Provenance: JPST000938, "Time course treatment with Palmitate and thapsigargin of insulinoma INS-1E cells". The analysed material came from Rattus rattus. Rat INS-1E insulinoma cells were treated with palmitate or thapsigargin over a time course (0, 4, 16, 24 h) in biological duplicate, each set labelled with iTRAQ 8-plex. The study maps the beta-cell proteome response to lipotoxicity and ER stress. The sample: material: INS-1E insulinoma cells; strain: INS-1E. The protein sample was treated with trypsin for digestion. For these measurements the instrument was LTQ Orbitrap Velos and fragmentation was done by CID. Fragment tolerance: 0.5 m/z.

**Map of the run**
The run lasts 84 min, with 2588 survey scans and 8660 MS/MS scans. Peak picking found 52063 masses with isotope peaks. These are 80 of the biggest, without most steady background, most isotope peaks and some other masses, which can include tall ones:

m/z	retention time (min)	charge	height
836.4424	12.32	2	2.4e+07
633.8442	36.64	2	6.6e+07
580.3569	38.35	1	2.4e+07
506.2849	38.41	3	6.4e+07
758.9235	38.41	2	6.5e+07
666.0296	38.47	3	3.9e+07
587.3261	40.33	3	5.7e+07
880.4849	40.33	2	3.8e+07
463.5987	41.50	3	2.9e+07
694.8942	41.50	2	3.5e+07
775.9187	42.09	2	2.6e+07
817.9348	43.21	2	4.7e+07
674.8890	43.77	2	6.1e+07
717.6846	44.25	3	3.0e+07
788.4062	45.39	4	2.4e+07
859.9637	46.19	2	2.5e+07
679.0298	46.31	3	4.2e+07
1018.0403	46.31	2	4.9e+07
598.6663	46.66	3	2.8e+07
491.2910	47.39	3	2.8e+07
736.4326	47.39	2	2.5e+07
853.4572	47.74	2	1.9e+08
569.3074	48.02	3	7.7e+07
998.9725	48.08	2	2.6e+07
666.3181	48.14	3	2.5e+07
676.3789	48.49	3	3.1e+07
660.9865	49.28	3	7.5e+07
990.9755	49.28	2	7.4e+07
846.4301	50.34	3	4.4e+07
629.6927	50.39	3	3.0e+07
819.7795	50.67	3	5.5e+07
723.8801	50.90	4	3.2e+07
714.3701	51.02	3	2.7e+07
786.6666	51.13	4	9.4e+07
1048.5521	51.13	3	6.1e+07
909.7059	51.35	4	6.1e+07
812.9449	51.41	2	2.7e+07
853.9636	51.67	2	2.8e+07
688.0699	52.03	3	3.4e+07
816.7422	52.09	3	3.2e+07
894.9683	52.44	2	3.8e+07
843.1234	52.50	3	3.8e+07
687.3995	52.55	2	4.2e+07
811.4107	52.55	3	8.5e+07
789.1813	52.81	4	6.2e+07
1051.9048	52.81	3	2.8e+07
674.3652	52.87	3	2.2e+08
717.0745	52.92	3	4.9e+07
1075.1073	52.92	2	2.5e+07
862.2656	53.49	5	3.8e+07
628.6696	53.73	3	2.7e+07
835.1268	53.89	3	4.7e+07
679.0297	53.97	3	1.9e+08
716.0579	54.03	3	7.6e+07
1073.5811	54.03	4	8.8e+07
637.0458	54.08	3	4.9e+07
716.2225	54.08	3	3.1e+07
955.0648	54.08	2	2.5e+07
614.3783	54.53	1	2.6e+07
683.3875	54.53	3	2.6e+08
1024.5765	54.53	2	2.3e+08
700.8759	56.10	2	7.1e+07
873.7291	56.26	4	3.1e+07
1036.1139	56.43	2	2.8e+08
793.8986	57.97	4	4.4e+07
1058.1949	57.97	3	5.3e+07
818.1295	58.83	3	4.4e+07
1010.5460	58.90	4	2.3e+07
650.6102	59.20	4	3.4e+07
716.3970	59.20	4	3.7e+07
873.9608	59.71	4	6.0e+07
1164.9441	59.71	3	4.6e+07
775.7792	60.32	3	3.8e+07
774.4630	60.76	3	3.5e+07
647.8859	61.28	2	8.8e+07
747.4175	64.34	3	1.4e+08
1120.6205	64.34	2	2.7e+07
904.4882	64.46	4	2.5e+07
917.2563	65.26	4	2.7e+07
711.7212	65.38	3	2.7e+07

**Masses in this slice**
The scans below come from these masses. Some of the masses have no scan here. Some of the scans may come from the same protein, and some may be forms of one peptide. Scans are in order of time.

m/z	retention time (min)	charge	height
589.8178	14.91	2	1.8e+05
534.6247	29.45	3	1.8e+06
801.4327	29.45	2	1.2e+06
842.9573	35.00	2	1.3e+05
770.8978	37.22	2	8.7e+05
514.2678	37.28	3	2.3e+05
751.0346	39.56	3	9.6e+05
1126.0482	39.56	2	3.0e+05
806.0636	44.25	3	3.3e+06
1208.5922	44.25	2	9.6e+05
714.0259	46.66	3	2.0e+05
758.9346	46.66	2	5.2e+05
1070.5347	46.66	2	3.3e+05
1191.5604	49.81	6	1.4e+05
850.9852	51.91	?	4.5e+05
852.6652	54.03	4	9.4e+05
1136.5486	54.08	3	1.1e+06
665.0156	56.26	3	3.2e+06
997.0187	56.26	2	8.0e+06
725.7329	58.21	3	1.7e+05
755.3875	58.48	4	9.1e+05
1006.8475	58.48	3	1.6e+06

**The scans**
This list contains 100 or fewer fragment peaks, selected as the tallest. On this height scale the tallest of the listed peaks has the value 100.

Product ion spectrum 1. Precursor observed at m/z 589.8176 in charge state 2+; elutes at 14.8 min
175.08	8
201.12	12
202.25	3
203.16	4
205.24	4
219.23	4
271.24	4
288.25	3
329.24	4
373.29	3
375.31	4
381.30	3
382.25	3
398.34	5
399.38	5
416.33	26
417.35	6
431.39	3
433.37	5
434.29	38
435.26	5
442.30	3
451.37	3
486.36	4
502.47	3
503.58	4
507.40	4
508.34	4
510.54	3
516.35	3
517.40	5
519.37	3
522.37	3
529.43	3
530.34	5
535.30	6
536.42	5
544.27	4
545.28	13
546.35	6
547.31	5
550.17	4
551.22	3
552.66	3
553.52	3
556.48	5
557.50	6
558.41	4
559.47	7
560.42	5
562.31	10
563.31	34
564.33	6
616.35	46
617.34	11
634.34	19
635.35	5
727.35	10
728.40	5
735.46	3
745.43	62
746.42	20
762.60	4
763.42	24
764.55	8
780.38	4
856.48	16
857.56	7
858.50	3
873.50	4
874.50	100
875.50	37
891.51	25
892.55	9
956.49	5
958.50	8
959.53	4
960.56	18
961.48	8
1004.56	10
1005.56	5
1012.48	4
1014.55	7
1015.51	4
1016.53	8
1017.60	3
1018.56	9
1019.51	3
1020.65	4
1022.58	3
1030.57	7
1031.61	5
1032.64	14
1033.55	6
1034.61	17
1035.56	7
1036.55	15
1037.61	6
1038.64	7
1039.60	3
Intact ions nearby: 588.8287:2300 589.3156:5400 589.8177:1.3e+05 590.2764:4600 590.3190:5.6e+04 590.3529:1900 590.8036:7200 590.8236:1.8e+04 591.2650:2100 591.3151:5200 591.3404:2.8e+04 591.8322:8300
Matched peaks:
175.08 y(1) +R
288.25 y(2) +I
416.33 y(3) +Q
616.35 y(5) +AE
745.43 y(6) +E
434.29 b(1) +(itraq8)-E
563.31 b(2) +E
634.34 b(3) +A
763.42 b(4) +E
891.51 b(5) +Q
1004.56 b(6) +I
271.24 y(2)-17
727.35 y(6)-18
873.50 b(5)-18
874.50 b(5)-17
535.30 a(2)
545.28 b(2)-18 or y(4)
417.35 y(3)+i
435.26 b(1)+i
564.33 b(2)+i
617.34 y(5)+i
635.35 b(3)+i
746.42 y(6)+i
764.55 b(4)+i
875.50 b(5)-17+i
892.55 b(5)+i
1005.56 b(6)+i
Top candidate: (itraq8)-EEAEQIR
Assignment confidence: fair, 80%
Other possibilities: (itraq8)-EEAEQLR [speculative, 20%]
Protein: 2-oxoglutarate and iron-dependent oxygenase domain-containing protein 3 (Ogfod3, Q5M843, Rattus norvegicus) (or a close relative)

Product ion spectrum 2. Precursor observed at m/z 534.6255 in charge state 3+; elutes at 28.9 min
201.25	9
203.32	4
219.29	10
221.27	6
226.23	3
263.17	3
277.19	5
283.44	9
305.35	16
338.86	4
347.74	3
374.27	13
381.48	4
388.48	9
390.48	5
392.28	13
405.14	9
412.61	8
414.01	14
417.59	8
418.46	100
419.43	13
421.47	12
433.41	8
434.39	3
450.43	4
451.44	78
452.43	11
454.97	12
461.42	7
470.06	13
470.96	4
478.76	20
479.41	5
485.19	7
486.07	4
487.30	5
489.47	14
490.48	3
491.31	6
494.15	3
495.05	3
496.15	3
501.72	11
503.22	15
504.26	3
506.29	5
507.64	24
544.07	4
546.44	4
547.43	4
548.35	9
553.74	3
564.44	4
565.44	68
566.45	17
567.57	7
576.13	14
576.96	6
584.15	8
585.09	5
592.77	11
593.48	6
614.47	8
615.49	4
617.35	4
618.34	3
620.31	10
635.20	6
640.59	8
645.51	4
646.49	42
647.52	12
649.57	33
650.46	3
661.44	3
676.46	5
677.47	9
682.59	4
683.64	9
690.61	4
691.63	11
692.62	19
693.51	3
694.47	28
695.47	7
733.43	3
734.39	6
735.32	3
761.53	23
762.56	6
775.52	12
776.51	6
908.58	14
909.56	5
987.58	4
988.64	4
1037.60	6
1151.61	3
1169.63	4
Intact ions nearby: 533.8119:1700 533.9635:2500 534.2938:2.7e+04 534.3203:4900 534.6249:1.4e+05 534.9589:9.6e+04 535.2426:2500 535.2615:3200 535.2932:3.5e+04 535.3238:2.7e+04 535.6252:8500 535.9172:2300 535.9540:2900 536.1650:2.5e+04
Matched peaks:
451.44 y(1) +K(itraq8)
565.44 y(2) +N
283.44 y(2)(2+)
694.47 y(3) +E
421.47 y(4)(2+) +M(ox)
478.76 y(5)(2+) +D
592.77 y(7)(2+) +VE
418.46 b(1) +(itraq8)-L
646.49 b(3) +VE
761.53 b(4) +D
908.58 b(5) +M(ox)
454.97 b(5)(2+)
1037.60 b(6) +E
1151.61 b(7) +N
433.41 y(1)-18
547.43 y(2)-18
676.46 y(3)-18
677.47 y(3)-17
390.48 a(1)
489.47 a(2)
419.43 b(1)+i
452.43 y(1)+i
566.45 y(2)+i
647.52 b(3)+i
695.47 y(3)+i
762.56 b(4)+i
909.56 b(5)+i
Top candidate: (itraq8)-LVEDM(ox)ENK(itraq8)
Assignment confidence: firm, 99%
Other possibilities: none close
Protein: F-actin-capping protein subunit beta (Capzb, Q5XI32, Rattus norvegicus)

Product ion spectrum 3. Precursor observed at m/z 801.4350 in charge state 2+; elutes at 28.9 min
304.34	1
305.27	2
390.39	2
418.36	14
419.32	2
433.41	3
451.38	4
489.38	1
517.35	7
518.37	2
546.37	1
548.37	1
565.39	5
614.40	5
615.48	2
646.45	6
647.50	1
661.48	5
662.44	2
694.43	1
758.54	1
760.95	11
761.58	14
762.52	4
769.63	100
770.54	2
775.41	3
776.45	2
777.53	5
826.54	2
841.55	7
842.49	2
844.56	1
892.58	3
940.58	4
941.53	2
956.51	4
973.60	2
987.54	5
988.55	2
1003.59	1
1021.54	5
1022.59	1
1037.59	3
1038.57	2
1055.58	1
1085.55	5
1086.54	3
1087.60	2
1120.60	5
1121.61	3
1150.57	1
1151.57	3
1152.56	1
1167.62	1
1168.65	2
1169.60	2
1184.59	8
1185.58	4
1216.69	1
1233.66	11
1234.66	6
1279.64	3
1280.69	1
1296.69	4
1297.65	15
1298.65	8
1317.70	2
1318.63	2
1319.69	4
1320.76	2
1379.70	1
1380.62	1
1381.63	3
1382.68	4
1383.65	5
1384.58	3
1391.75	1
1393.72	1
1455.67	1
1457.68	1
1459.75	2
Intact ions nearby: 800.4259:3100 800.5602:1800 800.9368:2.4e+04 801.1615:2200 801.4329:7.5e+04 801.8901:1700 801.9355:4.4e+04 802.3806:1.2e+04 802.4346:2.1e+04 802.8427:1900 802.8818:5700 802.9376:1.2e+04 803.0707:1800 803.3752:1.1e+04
Same neutral mass as scan 2, in a different charge state and at about the same time. Recurring here: that scan's b(1), b(3), b(4), b(6), b(7), y(1) and y(2).
Matched peaks:
451.38 y(1) +K(itraq8)
565.39 y(2) +N
841.55 y(4) +M(ox)E
956.51 y(5) +D
1085.55 y(6) +E
1184.59 y(7) +V
418.36 b(1) +(itraq8)-L
517.35 b(2) +V
646.45 b(3) +E
761.58 b(4) +D
1037.59 b(6) +M(ox)E
1151.57 b(7) +N
433.41 y(1)-18
390.39 a(1)
419.32 b(1)+i
518.37 b(2)+i
647.50 b(3)+i
762.52 b(4)+i
842.49 y(4)+i
1038.57 b(6)+i
1086.54 y(6)+i
1152.56 b(7)+i
1185.58 y(7)+i
Top candidate: (itraq8)-LVEDM(ox)ENK(itraq8)
Assignment confidence: firm, 99%
Other possibilities: none close
Protein: F-actin-capping protein subunit beta (Capzb, Q5XI32, Rattus norvegicus)

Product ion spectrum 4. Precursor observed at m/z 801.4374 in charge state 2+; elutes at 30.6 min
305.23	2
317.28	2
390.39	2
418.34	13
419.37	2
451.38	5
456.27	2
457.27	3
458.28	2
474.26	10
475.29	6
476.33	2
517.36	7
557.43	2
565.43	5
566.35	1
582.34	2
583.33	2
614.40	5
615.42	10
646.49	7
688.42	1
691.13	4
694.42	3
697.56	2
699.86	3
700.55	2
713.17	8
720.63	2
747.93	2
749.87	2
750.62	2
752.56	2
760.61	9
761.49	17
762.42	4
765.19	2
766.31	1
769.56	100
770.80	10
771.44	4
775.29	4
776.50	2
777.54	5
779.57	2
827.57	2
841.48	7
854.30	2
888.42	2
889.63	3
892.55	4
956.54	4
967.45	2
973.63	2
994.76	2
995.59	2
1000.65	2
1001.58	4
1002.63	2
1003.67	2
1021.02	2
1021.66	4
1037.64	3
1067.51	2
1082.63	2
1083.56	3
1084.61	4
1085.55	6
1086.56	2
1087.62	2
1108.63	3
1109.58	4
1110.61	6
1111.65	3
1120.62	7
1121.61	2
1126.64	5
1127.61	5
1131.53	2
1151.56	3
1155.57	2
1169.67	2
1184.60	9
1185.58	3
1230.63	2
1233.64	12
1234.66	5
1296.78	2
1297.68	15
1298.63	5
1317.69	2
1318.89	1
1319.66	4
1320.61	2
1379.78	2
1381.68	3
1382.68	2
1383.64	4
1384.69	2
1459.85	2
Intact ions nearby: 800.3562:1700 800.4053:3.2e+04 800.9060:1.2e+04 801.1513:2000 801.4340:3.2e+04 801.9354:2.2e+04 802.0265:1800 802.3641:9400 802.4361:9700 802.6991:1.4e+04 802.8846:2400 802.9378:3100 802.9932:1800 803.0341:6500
Same precursor as scan 3, but 2 min later. Shared peaks include scan 3's b(6), b(7), y(1), y(2), y(4), y(5), y(6) and y(7).
Matched peaks:
451.38 y(1) +K(itraq8)
565.43 y(2) +N
694.42 y(3) +E
841.48 y(4) +M(ox)
956.54 y(5) +D
1085.55 y(6) +E
1184.60 y(7) +V
418.34 b(1) +(itraq8)-L
517.36 b(2) +V
646.49 b(3) +E
761.49 b(4) +D
1037.64 b(6) +M(ox)E
1151.56 b(7) +N
1067.51 y(6)-18
390.39 a(1)
419.37 b(1)+i
566.35 y(2)+i
762.42 b(4)+i
1086.56 y(6)+i
1185.58 y(7)+i
Top candidate: (itraq8)-LVEDM(ox)ENK(itraq8)
Assignment confidence: good, 90%
Other possibilities: none close
Protein: F-actin-capping protein subunit beta (Capzb, Q5XI32, Rattus norvegicus)

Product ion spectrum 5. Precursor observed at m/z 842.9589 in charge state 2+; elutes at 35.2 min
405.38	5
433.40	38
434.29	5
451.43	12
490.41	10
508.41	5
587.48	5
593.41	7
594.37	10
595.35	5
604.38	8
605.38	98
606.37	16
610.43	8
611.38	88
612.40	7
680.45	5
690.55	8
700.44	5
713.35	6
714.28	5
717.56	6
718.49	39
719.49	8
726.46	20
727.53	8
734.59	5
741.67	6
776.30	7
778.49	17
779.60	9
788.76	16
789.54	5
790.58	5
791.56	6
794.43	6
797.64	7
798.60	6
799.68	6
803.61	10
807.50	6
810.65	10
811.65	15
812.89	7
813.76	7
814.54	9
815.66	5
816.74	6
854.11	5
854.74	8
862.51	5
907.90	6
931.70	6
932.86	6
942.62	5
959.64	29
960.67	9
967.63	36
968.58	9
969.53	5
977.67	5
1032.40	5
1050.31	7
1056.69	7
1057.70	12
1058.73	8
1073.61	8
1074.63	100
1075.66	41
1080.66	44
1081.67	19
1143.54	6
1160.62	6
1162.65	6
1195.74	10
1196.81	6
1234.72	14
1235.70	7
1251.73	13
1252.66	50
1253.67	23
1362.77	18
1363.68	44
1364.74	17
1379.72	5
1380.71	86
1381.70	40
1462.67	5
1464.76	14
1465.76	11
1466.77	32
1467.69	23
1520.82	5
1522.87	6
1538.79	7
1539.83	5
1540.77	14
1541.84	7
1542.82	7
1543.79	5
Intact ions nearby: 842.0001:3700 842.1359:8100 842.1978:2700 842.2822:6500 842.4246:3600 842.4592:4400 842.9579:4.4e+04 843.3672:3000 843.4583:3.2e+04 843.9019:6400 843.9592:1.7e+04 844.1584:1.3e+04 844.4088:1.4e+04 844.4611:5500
Matched peaks:
451.43 y(1) +K(itraq8)
611.38 y(2) +C(cam)
726.46 y(3) +D
967.63 y(5) +LQ
1080.66 y(6) +I
1195.74 y(7) +D
1252.66 y(8) +G
490.41 b(2) +(itraq8)-QG
605.38 b(3) +D
718.49 b(4) +I
959.64 b(6) +LQ
1074.63 b(7) +D
593.41 y(2)-18
594.37 y(2)-17
587.48 b(3)-18
700.44 b(4)-18
814.54 b(5)-17
942.62 b(6)-17
1056.69 b(7)-18
1057.70 b(7)-17
405.38 a(1)
433.40 b(1) or y(1)-18
1234.72 b(8) or y(8)-18
595.35 y(2)-17+i
606.37 b(3)+i
612.40 y(2)+i
719.49 b(4)+i
727.53 y(3)+i
815.66 b(5)-17+i
960.67 b(6)+i
968.58 y(5)+i
1058.73 b(7)-17+i
1075.66 b(7)+i
1081.67 y(6)+i
1196.81 y(7)+i
1253.67 y(8)+i
Top candidate: (itraq8)-QGDILQDC(cam)K(itraq8)
Assignment confidence: firm, 99%
Other possibilities: none close
Protein: GC-rich sequence DNA-binding factor 2 (Gcfc2, A0A8I6AVA2, Rattus norvegicus)

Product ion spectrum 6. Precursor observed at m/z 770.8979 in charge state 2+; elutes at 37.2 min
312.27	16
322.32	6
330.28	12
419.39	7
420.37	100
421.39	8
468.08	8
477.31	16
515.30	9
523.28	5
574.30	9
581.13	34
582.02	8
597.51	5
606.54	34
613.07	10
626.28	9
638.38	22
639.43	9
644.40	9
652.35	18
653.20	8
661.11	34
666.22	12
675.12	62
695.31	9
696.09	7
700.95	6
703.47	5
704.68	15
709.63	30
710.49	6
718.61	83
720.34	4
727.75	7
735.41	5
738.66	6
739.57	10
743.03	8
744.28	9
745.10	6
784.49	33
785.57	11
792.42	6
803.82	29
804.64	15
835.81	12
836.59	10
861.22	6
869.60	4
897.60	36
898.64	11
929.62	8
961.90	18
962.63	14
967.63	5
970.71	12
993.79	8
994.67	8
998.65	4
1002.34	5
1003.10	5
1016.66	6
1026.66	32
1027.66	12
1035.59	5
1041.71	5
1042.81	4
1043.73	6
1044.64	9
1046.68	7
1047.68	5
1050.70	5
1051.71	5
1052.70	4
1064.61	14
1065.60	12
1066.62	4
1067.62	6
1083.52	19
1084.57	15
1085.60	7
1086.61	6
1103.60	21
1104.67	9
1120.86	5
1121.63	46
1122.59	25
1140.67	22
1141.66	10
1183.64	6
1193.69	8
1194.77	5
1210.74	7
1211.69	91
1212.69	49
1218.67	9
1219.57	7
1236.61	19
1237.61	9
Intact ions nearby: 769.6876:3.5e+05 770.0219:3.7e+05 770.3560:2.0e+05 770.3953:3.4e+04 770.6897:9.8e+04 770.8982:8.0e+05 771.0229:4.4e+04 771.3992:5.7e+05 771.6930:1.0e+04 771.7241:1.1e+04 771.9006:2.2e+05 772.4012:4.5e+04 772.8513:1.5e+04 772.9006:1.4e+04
Matched peaks:
330.28 y(3) +HSS
515.30 y(5) +NA
644.40 y(6) +E
967.63 y(9) +PLL
1064.61 y(10) +P
1121.63 y(11) +G
420.37 b(1) +(itraq8)-D
477.31 b(2) +G
574.30 b(3) +P
784.49 b(5) +PL
897.60 b(6) +L
1026.66 b(7) +E
1140.67 b(8) +N
1211.69 b(9) +A
675.12 b(10)(2+) +H
718.61 b(11)(2+) +S
626.28 y(6)-18
1103.60 y(11)-18
1193.69 b(9)-18
869.60 a(6)
998.65 a(7)
421.39 b(1)+i
785.57 b(5)+i
898.64 b(6)+i
1027.66 b(7)+i
1065.60 y(10)+i
1104.67 y(11)-18+i
1122.59 y(11)+i
1141.66 b(8)+i
1212.69 b(9)+i
Top candidate: (itraq8)-DGPPLLENAHSS
Assignment confidence: firm, 99%
Other possibilities: none close
Protein: Son of sevenless homolog 1 (Drosophila) (Sos1, A6H9Q3, Rattus norvegicus)

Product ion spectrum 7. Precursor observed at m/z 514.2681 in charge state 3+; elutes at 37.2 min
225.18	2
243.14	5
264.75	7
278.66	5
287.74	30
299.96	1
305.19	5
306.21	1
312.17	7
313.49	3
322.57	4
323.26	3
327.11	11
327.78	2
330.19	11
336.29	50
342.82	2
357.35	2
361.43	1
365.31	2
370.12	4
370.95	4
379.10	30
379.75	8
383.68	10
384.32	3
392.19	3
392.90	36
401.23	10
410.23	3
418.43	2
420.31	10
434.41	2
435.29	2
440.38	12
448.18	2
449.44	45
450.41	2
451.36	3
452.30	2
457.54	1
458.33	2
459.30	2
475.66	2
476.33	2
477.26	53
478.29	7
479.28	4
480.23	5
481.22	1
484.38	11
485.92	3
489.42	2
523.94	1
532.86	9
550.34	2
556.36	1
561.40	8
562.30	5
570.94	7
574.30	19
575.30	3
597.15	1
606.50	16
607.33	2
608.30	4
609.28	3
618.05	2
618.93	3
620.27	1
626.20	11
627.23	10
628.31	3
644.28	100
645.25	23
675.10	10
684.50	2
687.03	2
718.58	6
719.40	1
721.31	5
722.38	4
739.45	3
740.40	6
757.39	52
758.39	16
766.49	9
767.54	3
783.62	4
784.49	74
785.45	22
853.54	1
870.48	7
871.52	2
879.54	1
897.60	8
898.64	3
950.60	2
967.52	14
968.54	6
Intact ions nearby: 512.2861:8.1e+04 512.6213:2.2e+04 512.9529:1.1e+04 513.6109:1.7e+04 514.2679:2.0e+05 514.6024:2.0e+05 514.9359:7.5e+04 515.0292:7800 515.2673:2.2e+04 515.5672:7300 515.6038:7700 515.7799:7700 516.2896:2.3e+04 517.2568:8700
The same neutral mass as scan 6, at another charge and at about the same time. The peaks in common include that scan's b(3), b(5), b(6), b(10)(2+), b(11)(2+), y(3), y(6) and y(9).
Matched peaks:
330.19 y(3) +HSS
401.23 y(4) +A
644.28 y(6) +EN
757.39 y(7) +L
379.10 y(7)(2+)
870.48 y(8) +L
967.52 y(9) +P
484.38 y(9)(2+)
532.86 y(10)(2+) +P
561.40 y(11)(2+) +G
420.31 b(1) +(itraq8)-D
477.26 b(2) +G
574.30 b(3) +P
287.74 b(3)(2+)
336.29 b(4)(2+) +P
784.49 b(5) +L
392.90 b(5)(2+)
897.60 b(6) +L
449.44 b(6)(2+)
606.50 b(9)(2+) +ENA
675.10 b(10)(2+) +H
718.58 b(11)(2+) +S
312.17 y(3)-18
766.49 b(5)-18
440.38 b(6)-18(2+)
478.29 b(2)+i
575.30 b(3)+i
645.25 y(6)+i
758.39 y(7)+i
767.54 b(5)-18+i
785.45 b(5)+i
871.52 y(8)+i
898.64 b(6)+i
968.54 y(9)+i
Top candidate: (itraq8)-DGPPLLENAHSS
Assignment confidence: firm, 99%
Other possibilities: none close
Protein: Son of sevenless homolog 1 (Drosophila) (Sos1, A6H9Q3, Rattus norvegicus)

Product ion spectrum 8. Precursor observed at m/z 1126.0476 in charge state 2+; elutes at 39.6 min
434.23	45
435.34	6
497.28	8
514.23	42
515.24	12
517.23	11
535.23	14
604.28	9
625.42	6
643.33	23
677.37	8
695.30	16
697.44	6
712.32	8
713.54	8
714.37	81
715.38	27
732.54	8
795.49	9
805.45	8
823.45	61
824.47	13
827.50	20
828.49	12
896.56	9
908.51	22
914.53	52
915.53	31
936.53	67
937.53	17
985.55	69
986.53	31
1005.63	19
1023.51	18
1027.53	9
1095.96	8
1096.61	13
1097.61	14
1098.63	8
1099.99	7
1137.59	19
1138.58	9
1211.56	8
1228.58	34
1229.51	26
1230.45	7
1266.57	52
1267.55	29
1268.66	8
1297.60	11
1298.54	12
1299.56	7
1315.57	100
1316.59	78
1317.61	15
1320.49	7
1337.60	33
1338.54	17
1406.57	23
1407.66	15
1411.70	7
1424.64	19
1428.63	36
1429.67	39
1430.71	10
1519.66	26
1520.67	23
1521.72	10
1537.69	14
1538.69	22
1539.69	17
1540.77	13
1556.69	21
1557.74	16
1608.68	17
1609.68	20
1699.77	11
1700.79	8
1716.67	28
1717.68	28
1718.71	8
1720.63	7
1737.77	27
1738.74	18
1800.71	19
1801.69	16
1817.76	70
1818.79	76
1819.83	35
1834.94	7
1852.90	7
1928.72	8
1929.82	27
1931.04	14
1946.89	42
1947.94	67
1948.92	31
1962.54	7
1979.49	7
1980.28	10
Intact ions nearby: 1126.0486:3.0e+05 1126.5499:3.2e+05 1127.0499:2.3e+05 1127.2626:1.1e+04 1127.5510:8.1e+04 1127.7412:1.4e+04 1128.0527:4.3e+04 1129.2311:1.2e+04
Matched peaks:
514.23 y(4)
643.33 y(5) +E
714.37 y(6) +A
827.50 y(7) +I
914.53 y(8) +S
985.55 y(9) +A
1228.58 y(11) +NE
1315.57 y(12) +S
1428.63 y(13) +L
1556.69 y(14) +Q
1716.67 y(15) +C(cam)
1817.76 y(16) +T
434.23 b(1) +(itraq8)-E
535.23 b(2) +T
695.30 b(3) +C(cam)
823.45 b(4) +Q
936.53 b(5) +L
1023.51 b(6) +S
1137.59 b(7) +N
1266.57 b(8) +E
1337.60 b(9) +A
1424.64 b(10) +S
1537.69 b(11) +I
1608.68 b(12) +A
1737.77 b(13) +E
497.28 y(4)-17
625.42 y(5)-18
697.44 y(6)-17
1211.56 y(11)-17
1297.60 y(12)-18
1298.54 y(12)-17
1411.70 y(13)-17
1538.69 y(14)-18
1699.77 y(15)-17
517.23 b(2)-18
677.37 b(3)-18
805.45 b(4)-18
1320.49 b(9)-17
1406.57 b(10)-18
1519.66 b(11)-18
1720.63 b(13)-17
1834.94 b(14)-17
908.51 a(5)
435.34 b(1)+i
515.24 y(4)+i
715.38 y(6)+i
824.47 b(4)+i
828.49 y(7)+i
915.53 y(8)+i
937.53 b(5)+i
986.53 y(9)+i
1138.58 b(7)+i
1229.51 y(11)+i
1267.55 b(8)+i
1299.56 y(12)-17+i
1316.59 y(12)+i
1338.54 b(9)+i
1429.67 y(13)+i
1557.74 y(14)+i
1609.68 b(12)+i
1700.79 y(15)-17+i
1717.68 y(15)+i
1738.74 b(13)+i
1818.79 y(16)+i
Top candidate: (itraq8)-ETC(cam)QLSNEASIAENQPR
Assignment confidence: firm, 99%
Other possibilities: none close
Protein: POP1 homolog, ribonuclease P/MRP subunit (Pop1, D4AE75, Rattus norvegicus)

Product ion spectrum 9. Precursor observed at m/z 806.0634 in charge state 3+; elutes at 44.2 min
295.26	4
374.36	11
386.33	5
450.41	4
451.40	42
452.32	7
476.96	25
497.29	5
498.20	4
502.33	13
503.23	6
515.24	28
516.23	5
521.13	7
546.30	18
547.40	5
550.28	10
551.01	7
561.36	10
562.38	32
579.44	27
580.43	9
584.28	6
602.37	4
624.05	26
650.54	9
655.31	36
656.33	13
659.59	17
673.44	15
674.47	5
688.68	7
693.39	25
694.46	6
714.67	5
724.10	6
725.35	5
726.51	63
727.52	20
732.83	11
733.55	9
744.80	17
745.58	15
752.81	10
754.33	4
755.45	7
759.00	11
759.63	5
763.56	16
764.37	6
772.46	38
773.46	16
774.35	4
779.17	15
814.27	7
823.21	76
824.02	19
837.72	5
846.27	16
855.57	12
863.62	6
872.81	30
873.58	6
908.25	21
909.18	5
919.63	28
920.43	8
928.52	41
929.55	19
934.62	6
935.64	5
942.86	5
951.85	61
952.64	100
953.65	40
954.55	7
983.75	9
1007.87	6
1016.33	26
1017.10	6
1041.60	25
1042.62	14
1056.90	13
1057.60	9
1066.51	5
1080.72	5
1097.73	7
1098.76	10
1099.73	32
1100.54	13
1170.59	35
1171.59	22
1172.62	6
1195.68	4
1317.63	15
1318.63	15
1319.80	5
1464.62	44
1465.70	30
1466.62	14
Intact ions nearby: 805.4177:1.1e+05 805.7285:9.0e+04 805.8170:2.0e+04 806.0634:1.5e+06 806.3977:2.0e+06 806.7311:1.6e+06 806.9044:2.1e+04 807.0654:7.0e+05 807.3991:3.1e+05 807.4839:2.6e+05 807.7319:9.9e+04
Matched peaks:
451.40 y(1) +K(itraq8)
579.44 y(2) +Q
726.51 y(3) +F
855.57 y(4) +E
952.64 y(5) +P
476.96 y(5)(2+)
1099.73 y(6) +M(ox)
624.05 y(7)(2+) +M(ox)
744.80 y(9)(2+) +LE
823.21 y(10)(2+) +R
872.81 y(11)(2+) +V
908.25 y(12)(2+) +A
951.85 y(13)(2+) +S
1016.33 y(14)(2+) +E
386.33 b(3) +(ac)-TNQ
515.24 b(4) +E
602.37 b(5) +S
673.44 b(6) +A
772.46 b(7) +V
928.52 b(8) +R
1041.60 b(9) +L
1170.59 b(10) +E
1317.63 b(11) +M(ox)
659.59 b(11)(2+)
1464.62 b(12) +M(ox)
732.83 b(12)(2+)
846.27 b(14)(2+) +PE
919.63 b(15)(2+) +F
983.75 b(16)(2+) +Q
561.36 y(2)-18
562.38 y(2)-17
934.62 y(5)-18
863.62 y(11)-18(2+)
497.29 b(4)-18
584.28 b(5)-18
655.31 b(6)-18
754.33 b(7)-18
755.45 b(7)-17
650.54 b(11)-18(2+)
452.32 y(1)+i
516.23 b(4)+i
580.43 y(2)+i
674.47 b(6)+i
727.52 y(3)+i
773.46 b(7)+i
929.55 b(8)+i
953.65 y(5)+i
1042.62 b(9)+i
1100.54 y(6)+i
1171.59 b(10)+i
1318.63 b(11)+i
1465.70 b(12)+i
Top candidate: (ac)-TNQESAVRLEM(ox)M(ox)PEFQK(itraq8)
Assignment confidence: firm, 99%
Other possibilities: none close
Protein: 5'-nucleotidase (Nt5c3a, A6K122, Rattus norvegicus)

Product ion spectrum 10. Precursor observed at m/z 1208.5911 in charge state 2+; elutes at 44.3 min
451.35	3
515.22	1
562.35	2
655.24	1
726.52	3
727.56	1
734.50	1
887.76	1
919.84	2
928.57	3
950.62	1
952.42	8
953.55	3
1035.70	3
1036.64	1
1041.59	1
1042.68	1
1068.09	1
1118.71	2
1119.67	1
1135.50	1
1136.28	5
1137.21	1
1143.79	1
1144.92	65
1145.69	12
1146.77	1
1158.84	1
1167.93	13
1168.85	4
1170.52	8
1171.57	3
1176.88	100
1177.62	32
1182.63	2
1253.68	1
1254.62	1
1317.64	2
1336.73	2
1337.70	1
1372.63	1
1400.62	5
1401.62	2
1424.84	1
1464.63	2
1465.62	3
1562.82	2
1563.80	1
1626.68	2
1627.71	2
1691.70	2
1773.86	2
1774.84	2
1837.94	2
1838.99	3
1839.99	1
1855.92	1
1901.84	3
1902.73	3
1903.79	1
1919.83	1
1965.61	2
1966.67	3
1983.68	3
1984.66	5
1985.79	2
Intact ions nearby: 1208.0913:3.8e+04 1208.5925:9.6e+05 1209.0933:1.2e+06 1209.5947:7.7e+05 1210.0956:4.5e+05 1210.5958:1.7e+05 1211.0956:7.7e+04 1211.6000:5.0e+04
The same neutral mass as scan 9, at another charge and at about the same time. Recurring here: scan 9's b(8), b(10), b(11), b(12), y(1), y(3) and y(5).
Matched peaks:
451.35 y(1) +K(itraq8)
726.52 y(3) +FQ
952.42 y(5) +PE
1901.84 y(13)
928.57 b(8)
1170.52 b(10) +LE
1317.64 b(11) +M(ox)
1464.63 b(12) +M(ox)
1965.61 b(16)
1626.68 y(10)-18
727.56 y(3)+i
953.55 y(5)+i
1171.57 b(10)+i
1902.73 y(13)+i
1966.67 b(16)+i
Top candidate: (ac)-TNQESAVRLEM(ox)M(ox)PEFQK(itraq8)
Assignment confidence: good, 90%
Other possibilities: none close
Protein: 5'-nucleotidase (Nt5c3a, A6K122, Rattus norvegicus)

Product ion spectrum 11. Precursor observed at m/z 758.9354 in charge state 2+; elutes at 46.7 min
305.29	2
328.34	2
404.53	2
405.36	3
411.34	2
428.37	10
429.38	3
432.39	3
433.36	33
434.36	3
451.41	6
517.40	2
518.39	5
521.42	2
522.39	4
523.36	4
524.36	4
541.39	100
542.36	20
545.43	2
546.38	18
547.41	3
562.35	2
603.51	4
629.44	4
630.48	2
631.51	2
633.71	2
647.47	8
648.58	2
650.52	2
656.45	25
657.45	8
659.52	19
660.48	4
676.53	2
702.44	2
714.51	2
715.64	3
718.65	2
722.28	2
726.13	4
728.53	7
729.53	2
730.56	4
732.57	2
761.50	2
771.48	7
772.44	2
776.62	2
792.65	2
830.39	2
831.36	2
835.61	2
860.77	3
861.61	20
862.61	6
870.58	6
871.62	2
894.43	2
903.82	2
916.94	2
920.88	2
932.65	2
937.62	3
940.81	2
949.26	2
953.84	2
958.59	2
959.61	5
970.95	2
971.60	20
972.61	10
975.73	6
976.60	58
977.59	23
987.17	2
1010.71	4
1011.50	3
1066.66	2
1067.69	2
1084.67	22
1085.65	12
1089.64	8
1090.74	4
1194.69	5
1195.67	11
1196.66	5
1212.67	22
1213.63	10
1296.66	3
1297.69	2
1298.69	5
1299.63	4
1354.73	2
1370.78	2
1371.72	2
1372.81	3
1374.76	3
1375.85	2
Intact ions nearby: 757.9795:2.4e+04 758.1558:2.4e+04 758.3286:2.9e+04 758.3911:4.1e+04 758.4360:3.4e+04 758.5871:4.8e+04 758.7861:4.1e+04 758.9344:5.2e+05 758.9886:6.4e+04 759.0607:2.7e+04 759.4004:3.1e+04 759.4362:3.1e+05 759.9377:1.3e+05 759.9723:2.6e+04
Matched peaks: none made
Top candidate: no reliable match

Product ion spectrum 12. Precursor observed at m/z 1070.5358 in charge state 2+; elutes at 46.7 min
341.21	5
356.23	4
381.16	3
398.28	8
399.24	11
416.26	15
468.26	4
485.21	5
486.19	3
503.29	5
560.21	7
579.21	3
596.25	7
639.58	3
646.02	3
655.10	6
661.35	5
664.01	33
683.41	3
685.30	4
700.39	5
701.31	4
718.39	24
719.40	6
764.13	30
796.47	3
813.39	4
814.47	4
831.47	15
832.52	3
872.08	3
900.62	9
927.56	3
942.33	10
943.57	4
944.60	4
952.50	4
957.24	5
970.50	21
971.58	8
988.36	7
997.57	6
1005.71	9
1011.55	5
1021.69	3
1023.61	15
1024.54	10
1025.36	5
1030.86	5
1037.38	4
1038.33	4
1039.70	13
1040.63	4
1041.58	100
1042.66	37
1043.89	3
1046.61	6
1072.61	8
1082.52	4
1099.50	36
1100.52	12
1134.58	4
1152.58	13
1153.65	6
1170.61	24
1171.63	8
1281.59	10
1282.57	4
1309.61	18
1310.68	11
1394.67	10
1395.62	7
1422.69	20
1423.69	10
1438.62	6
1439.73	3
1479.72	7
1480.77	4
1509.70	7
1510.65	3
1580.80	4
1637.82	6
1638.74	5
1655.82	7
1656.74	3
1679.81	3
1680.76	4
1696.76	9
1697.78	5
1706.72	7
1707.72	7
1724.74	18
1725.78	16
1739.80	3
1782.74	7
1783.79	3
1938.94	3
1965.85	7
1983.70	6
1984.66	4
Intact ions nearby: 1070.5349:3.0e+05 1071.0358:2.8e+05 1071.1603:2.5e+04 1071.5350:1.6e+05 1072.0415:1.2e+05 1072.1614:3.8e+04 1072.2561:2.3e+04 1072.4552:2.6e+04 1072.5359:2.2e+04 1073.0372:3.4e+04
Matched peaks:
416.26 y(4)
503.29 y(5) +S
560.21 y(6) +G
661.35 y(7) +T
718.39 y(8) +G
831.47 y(9) +L
944.60 y(10) +L
1041.58 y(11) +P
1170.61 y(12) +E
664.01 y(13)(2+) +R
764.13 y(15)(2+) +AE
1655.82 y(16) +E
872.08 y(17)(2+) +S
900.62 y(18)(2+) +G
341.21 b(3) +(ac)-ANL
398.28 b(4) +G
685.30 b(7) +SEA
970.50 b(9) +ER
1099.50 b(10) +E
1309.61 b(12) +PL
1422.69 b(13) +L
1479.72 b(14) +G
1580.80 b(15) +T
1724.74 b(17) +GS
1965.85 b(20) +PGS
399.24 y(4)-17
700.39 y(8)-18
813.39 y(9)-18
927.56 y(10)-17
1023.61 y(11)-18
1152.58 y(12)-18
1509.70 y(15)-17
381.16 b(4)-17
468.26 b(5)-17
596.25 b(6)-18
796.47 b(8)-18
952.50 b(9)-18
1082.52 b(10)-17
942.33 a(9)
1281.59 a(12)
1394.67 a(13)
1696.76 a(17)
719.40 y(8)+i
832.52 y(9)+i
971.58 b(9)+i
1042.66 y(11)+i
1100.52 b(10)+i
1171.63 y(12)+i
1310.68 b(12)+i
1423.69 b(13)+i
1480.77 b(14)+i
1510.65 y(15)-17+i
1656.74 y(16)+i
1725.78 b(17)+i
Top candidate: (ac)-ANLGSEAEREPLLGTGSPGSR
Assignment confidence: firm, 99%
Other possibilities: none close
Protein: Major facilitator superfamily domain containing 8 (Mfsd8, A0A8I6ANA0, Rattus norvegicus)

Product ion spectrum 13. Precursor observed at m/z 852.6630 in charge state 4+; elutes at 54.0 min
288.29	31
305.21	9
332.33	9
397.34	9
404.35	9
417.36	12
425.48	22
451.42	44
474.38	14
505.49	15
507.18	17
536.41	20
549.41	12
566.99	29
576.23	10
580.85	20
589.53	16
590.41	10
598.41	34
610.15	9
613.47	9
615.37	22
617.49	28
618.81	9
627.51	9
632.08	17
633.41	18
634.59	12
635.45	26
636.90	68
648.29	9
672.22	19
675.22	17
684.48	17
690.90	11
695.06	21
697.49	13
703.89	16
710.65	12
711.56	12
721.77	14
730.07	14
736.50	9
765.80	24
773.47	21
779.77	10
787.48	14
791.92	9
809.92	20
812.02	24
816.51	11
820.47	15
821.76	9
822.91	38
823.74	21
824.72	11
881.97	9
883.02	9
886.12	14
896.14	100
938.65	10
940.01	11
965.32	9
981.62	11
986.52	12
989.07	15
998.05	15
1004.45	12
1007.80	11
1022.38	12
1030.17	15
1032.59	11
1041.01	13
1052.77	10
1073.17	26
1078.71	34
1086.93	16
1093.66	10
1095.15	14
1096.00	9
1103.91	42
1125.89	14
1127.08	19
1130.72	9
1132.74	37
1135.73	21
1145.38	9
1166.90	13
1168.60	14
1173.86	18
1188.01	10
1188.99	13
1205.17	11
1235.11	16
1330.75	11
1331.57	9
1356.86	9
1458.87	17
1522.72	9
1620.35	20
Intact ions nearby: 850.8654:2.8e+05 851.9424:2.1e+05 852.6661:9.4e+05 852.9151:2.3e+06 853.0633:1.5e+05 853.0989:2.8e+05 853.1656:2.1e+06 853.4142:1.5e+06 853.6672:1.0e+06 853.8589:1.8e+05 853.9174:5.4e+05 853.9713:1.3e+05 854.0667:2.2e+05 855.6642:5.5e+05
Matched peaks:
288.29 y(2) +IR
417.36 y(3) +E
627.51 y(5) +PI
684.48 y(6) +G
1132.74 y(9) +C(cam)QC(cam)
566.99 y(9)(2+)
883.02 y(15)(2+)
940.01 y(16)(2+) +N
474.38 b(6)(2+)
636.90 b(9)(2+) +IVL
1458.87 b(11) +AD
730.07 b(11)(2+)
896.14 b(14)(2+) +ANF
Top candidate: (itraq8)-M(ox)GHGDEIVLADANFPTSSIC(cam)QC(cam)GPIEIR
Assignment confidence: firm, 99%
Other possibilities: none close
Protein: Fucose mutarotase (RGD1311186_predicted, A6HXF9, Rattus norvegicus)

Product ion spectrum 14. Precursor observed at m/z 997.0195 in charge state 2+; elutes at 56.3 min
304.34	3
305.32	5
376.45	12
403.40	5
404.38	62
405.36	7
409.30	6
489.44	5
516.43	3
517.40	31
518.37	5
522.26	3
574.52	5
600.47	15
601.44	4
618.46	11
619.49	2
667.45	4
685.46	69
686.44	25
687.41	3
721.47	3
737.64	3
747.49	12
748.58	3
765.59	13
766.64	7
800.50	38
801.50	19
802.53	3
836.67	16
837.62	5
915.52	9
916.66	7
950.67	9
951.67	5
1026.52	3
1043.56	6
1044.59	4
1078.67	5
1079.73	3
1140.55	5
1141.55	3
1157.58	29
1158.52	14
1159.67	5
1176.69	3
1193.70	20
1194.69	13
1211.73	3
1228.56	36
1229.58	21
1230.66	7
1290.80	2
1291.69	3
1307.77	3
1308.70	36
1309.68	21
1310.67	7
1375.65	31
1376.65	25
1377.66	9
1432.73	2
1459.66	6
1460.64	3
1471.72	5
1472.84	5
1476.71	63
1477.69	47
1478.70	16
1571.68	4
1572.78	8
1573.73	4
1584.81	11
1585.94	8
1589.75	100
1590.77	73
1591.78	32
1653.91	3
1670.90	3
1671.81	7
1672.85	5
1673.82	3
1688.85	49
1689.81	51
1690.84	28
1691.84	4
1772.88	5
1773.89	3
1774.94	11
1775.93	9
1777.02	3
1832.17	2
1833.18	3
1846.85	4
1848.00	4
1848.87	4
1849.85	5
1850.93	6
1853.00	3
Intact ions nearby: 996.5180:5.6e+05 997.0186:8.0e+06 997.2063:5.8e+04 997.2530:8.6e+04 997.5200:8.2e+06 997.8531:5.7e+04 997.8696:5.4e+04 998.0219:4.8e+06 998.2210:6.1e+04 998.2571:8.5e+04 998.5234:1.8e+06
Matched peaks:
409.30 y(3) +SFR
685.46 y(5) +YI
800.50 y(6) +D
915.52 y(7) +D
1043.56 y(8) +Q
1157.58 y(9) +N
1228.56 y(10) +A
1375.65 y(11) +F
1476.71 y(12) +T
1589.75 y(13) +I
404.38 b(1) +(itraq8)-V
517.40 b(2) +I
618.46 b(3) +T
765.59 b(4) +F
836.67 b(5) +A
950.67 b(6) +N
1078.67 b(7) +Q
1193.70 b(8) +D
1308.70 b(9) +D
1471.72 b(10) +Y
1584.81 b(11) +I
1671.81 b(12) +S
667.45 y(5)-18
1026.52 y(8)-17
1140.55 y(9)-17
1459.66 y(12)-17
1572.78 y(13)-17
600.47 b(3)-18
747.49 b(4)-18
1176.69 b(8)-17
1290.80 b(9)-18
1291.69 b(9)-17
1653.91 b(12)-18
376.45 a(1)
489.44 a(2)
737.64 a(4)
405.36 b(1)+i
518.37 b(2)+i
619.49 b(3)+i
686.44 y(5)+i
748.58 b(4)-18+i
766.64 b(4)+i
801.50 y(6)+i
837.62 b(5)+i
916.66 y(7)+i
951.67 b(6)+i
1044.59 y(8)+i
1079.73 b(7)+i
1141.55 y(9)-17+i
1158.52 y(9)+i
1194.69 b(8)+i
1229.58 y(10)+i
1309.68 b(9)+i
1376.65 y(11)+i
1460.64 y(12)-17+i
1472.84 b(10)+i
1477.69 y(12)+i
1573.73 y(13)-17+i
1585.94 b(11)+i
1590.77 y(13)+i
1672.85 b(12)+i
Top candidate: (itraq8)-VITFANQDDYISFR
Assignment confidence: firm, 99%
Other possibilities: none close
Protein: U3 small nucleolar ribonucleoprotein protein IMP4 (Imp4, Q5PQR5, Rattus norvegicus)

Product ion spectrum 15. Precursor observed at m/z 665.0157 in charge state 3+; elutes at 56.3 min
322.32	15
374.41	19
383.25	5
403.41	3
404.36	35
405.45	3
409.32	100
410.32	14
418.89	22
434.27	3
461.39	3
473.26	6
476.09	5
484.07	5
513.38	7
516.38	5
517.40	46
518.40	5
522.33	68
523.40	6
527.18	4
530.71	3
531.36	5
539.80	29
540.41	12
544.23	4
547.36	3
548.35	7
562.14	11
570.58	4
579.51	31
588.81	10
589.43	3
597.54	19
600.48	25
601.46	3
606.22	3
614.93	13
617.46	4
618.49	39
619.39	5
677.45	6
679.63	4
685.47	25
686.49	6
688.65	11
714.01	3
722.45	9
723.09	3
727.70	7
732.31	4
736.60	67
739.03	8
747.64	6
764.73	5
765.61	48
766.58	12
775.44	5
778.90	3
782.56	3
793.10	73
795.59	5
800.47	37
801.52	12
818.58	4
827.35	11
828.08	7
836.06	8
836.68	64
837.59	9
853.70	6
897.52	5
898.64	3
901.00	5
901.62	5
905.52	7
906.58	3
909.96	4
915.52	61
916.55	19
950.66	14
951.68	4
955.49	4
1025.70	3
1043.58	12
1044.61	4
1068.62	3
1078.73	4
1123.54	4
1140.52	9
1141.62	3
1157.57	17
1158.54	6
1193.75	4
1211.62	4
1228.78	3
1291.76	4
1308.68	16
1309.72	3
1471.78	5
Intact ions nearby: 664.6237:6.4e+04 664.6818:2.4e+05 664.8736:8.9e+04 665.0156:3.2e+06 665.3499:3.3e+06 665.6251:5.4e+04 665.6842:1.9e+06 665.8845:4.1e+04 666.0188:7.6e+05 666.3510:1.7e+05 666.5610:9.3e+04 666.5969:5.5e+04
The same neutral mass as scan 14, in a different charge state and at about the same time. The peaks in common include scan 14's b(10), y(3), y(5), y(6), y(7), y(8), y(9) and y(10).
Matched peaks:
322.32 y(2) +FR
409.32 y(3) +S
685.47 y(5) +YI
800.47 y(6) +D
915.52 y(7) +D
1043.58 y(8) +Q
1157.57 y(9) +N
579.51 y(9)(2+)
1228.78 y(10) +A
614.93 y(10)(2+)
688.65 y(11)(2+) +F
739.03 y(12)(2+) +T
795.59 y(13)(2+) +I
404.36 b(1) +(itraq8)-V
517.40 b(2) +I
618.49 b(3) +T
765.61 b(4) +F
418.89 b(5)(2+) +A
950.66 b(6) +N
1078.73 b(7) +Q
539.80 b(7)(2+)
1193.75 b(8) +D
597.54 b(8)(2+)
1308.68 b(9) +D
1471.78 b(10) +Y
736.60 b(10)(2+)
793.10 b(11)(2+) +I
782.56 y(6)-18
897.52 y(7)-18
1211.62 y(10)-17
600.48 b(3)-18
747.64 b(4)-18
818.58 b(5)-18
1291.76 b(9)-17
522.33 y(4) or y(8)(2+)
836.68 b(12)(2+) or b(5)
405.45 b(1)+i
410.32 y(3)+i
518.40 b(2)+i
601.46 b(3)-18+i
619.39 b(3)+i
686.49 y(5)+i
766.58 b(4)+i
801.52 y(6)+i
898.64 y(7)-18+i
916.55 y(7)+i
951.68 b(6)+i
1044.61 y(8)+i
1158.54 y(9)+i
1309.72 b(9)+i
Top candidate: (itraq8)-VITFANQDDYISFR
Assignment confidence: firm, 99%
Other possibilities: none close
Protein: U3 small nucleolar ribonucleoprotein protein IMP4 (Imp4, Q5PQR5, Rattus norvegicus)

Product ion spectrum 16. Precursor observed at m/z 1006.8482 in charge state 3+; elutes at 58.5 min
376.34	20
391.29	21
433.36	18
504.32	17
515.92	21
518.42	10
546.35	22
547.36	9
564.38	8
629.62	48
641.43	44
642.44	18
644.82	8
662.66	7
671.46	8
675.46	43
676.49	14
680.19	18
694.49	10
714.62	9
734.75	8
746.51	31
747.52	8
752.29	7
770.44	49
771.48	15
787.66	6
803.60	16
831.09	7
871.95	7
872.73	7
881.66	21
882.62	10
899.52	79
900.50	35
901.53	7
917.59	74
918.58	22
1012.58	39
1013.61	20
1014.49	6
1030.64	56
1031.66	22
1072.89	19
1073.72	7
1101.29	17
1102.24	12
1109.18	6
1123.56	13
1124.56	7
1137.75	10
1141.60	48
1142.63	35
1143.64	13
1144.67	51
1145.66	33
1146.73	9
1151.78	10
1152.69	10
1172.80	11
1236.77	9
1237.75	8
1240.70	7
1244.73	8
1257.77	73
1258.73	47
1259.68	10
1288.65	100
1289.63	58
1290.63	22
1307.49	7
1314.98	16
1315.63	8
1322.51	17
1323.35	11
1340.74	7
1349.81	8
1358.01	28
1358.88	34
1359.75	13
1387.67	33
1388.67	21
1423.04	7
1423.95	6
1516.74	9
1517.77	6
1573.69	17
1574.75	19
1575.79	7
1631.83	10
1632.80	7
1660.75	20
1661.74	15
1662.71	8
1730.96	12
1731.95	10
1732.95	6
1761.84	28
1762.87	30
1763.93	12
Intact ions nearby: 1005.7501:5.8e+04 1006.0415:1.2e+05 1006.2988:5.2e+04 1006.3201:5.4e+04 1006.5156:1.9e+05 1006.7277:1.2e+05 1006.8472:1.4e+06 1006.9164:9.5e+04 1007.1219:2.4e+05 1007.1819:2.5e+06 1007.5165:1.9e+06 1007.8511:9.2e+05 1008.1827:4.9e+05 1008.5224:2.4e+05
Matched peaks:
391.29 y(3) +SER
504.32 y(4) +I
641.43 y(5) +H
770.44 y(6) +E
899.52 y(7) +E
1012.58 y(8) +I
1141.60 y(9) +E
1288.65 y(10) +F
1387.67 y(11) +V
694.49 y(11)(2+)
1516.74 y(12) +E
1573.69 y(13) +G
787.66 y(13)(2+)
1660.75 y(14) +S
831.09 y(14)(2+)
1761.84 y(15) +T
881.66 y(15)(2+)
1172.80 y(21)(2+)
1322.51 y(24)(2+) +GIE
376.34 b(1) +(itraq8)-A
433.36 b(2) +G
546.35 b(3) +I
675.46 b(4) +E
746.51 b(5) +A
803.60 b(6) +G
917.59 b(7) +N
1030.64 b(8) +I
1144.67 b(9) +N
1257.77 b(10) +I
629.62 b(10)(2+)
1631.83 b(14)
1730.96 b(15) +V
1314.98 b(22)(2+)
1423.04 b(24)(2+) +SE
1123.56 y(9)-18
1240.70 b(10)-17
1340.74 b(11)-18
714.62 b(12)-18(2+)
518.42 a(3)
547.36 b(3)+i
642.44 y(5)+i
676.49 b(4)+i
747.52 b(5)+i
771.48 y(6)+i
900.50 y(7)+i
918.58 b(7)+i
1031.66 b(8)+i
1142.63 y(9)+i
1145.66 b(9)+i
1258.73 b(10)+i
1289.63 y(10)+i
1388.67 y(11)+i
1517.77 y(12)+i
1574.75 y(13)+i
1632.80 b(14)+i
1661.74 y(14)+i
1731.95 b(15)+i
1762.87 y(15)+i
Top candidate: (itraq8)-AGIEAGNINITSGEVFEIEEHISER
Assignment confidence: firm, 99%
Other possibilities: none close
Protein: U4/U6 small nuclear ribonucleoprotein Prp4 (Prpf4, D4A7J8, Rattus norvegicus)

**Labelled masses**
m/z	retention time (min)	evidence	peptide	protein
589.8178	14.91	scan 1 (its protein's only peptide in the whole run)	(itraq8)-EEAEQIR (I or L uncertain)	Ogfod3 (or a close relative) (rests on one peptide)
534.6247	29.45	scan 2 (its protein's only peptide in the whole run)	(itraq8)-LVEDM(ox)ENK(itraq8)	Capzb (rests on one peptide)
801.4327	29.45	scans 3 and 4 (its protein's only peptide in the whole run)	(itraq8)-LVEDM(ox)ENK(itraq8)	Capzb (rests on one peptide)
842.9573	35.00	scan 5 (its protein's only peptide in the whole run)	(itraq8)-QGDILQDC(cam)K(itraq8)	Gcfc2 (rests on one peptide)
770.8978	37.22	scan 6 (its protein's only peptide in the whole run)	(itraq8)-DGPPLLENAHSS	Sos1 (rests on one peptide)
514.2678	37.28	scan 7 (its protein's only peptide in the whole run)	(itraq8)-DGPPLLENAHSS	Sos1 (rests on one peptide)
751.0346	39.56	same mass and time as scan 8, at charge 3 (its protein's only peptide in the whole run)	(itraq8)-ETC(cam)QLSNEASIAENQPR	Pop1 (rests on one peptide)
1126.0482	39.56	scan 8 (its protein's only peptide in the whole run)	(itraq8)-ETC(cam)QLSNEASIAENQPR	Pop1 (rests on one peptide)
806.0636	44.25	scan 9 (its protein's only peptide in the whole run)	(ac)-TNQESAVRLEM(ox)M(ox)PEFQK(itraq8)	Nt5c3a (rests on one peptide)
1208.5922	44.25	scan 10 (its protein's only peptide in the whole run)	(ac)-TNQESAVRLEM(ox)M(ox)PEFQK(itraq8)	Nt5c3a (rests on one peptide)
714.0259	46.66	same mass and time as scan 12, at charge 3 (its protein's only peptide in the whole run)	(ac)-ANLGSEAEREPLLGTGSPGSR	Mfsd8 (rests on one peptide)
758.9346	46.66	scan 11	not assigned	-
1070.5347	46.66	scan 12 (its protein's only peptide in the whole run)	(ac)-ANLGSEAEREPLLGTGSPGSR	Mfsd8 (rests on one peptide)
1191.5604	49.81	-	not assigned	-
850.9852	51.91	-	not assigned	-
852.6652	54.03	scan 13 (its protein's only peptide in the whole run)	(itraq8)-M(ox)GHGDEIVLADANFPTSSIC(cam)QC(cam)GPIEIR	Fucose mutarotase (A6HXF9) (rests on one peptide)
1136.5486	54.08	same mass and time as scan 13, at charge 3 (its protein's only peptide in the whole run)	(itraq8)-M(ox)GHGDEIVLADANFPTSSIC(cam)QC(cam)GPIEIR	Fucose mutarotase (A6HXF9) (rests on one peptide)
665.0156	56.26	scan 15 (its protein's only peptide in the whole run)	(itraq8)-VITFANQDDYISFR	Imp4 (rests on one peptide)
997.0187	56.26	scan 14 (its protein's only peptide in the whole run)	(itraq8)-VITFANQDDYISFR	Imp4 (rests on one peptide)
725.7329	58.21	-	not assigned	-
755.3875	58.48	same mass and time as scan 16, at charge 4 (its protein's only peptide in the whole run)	(itraq8)-AGIEAGNINITSGEVFEIEEHISER	Prpf4 (rests on one peptide)
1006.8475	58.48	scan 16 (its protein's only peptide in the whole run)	(itraq8)-AGIEAGNINITSGEVFEIEEHISER	Prpf4 (rests on one peptide)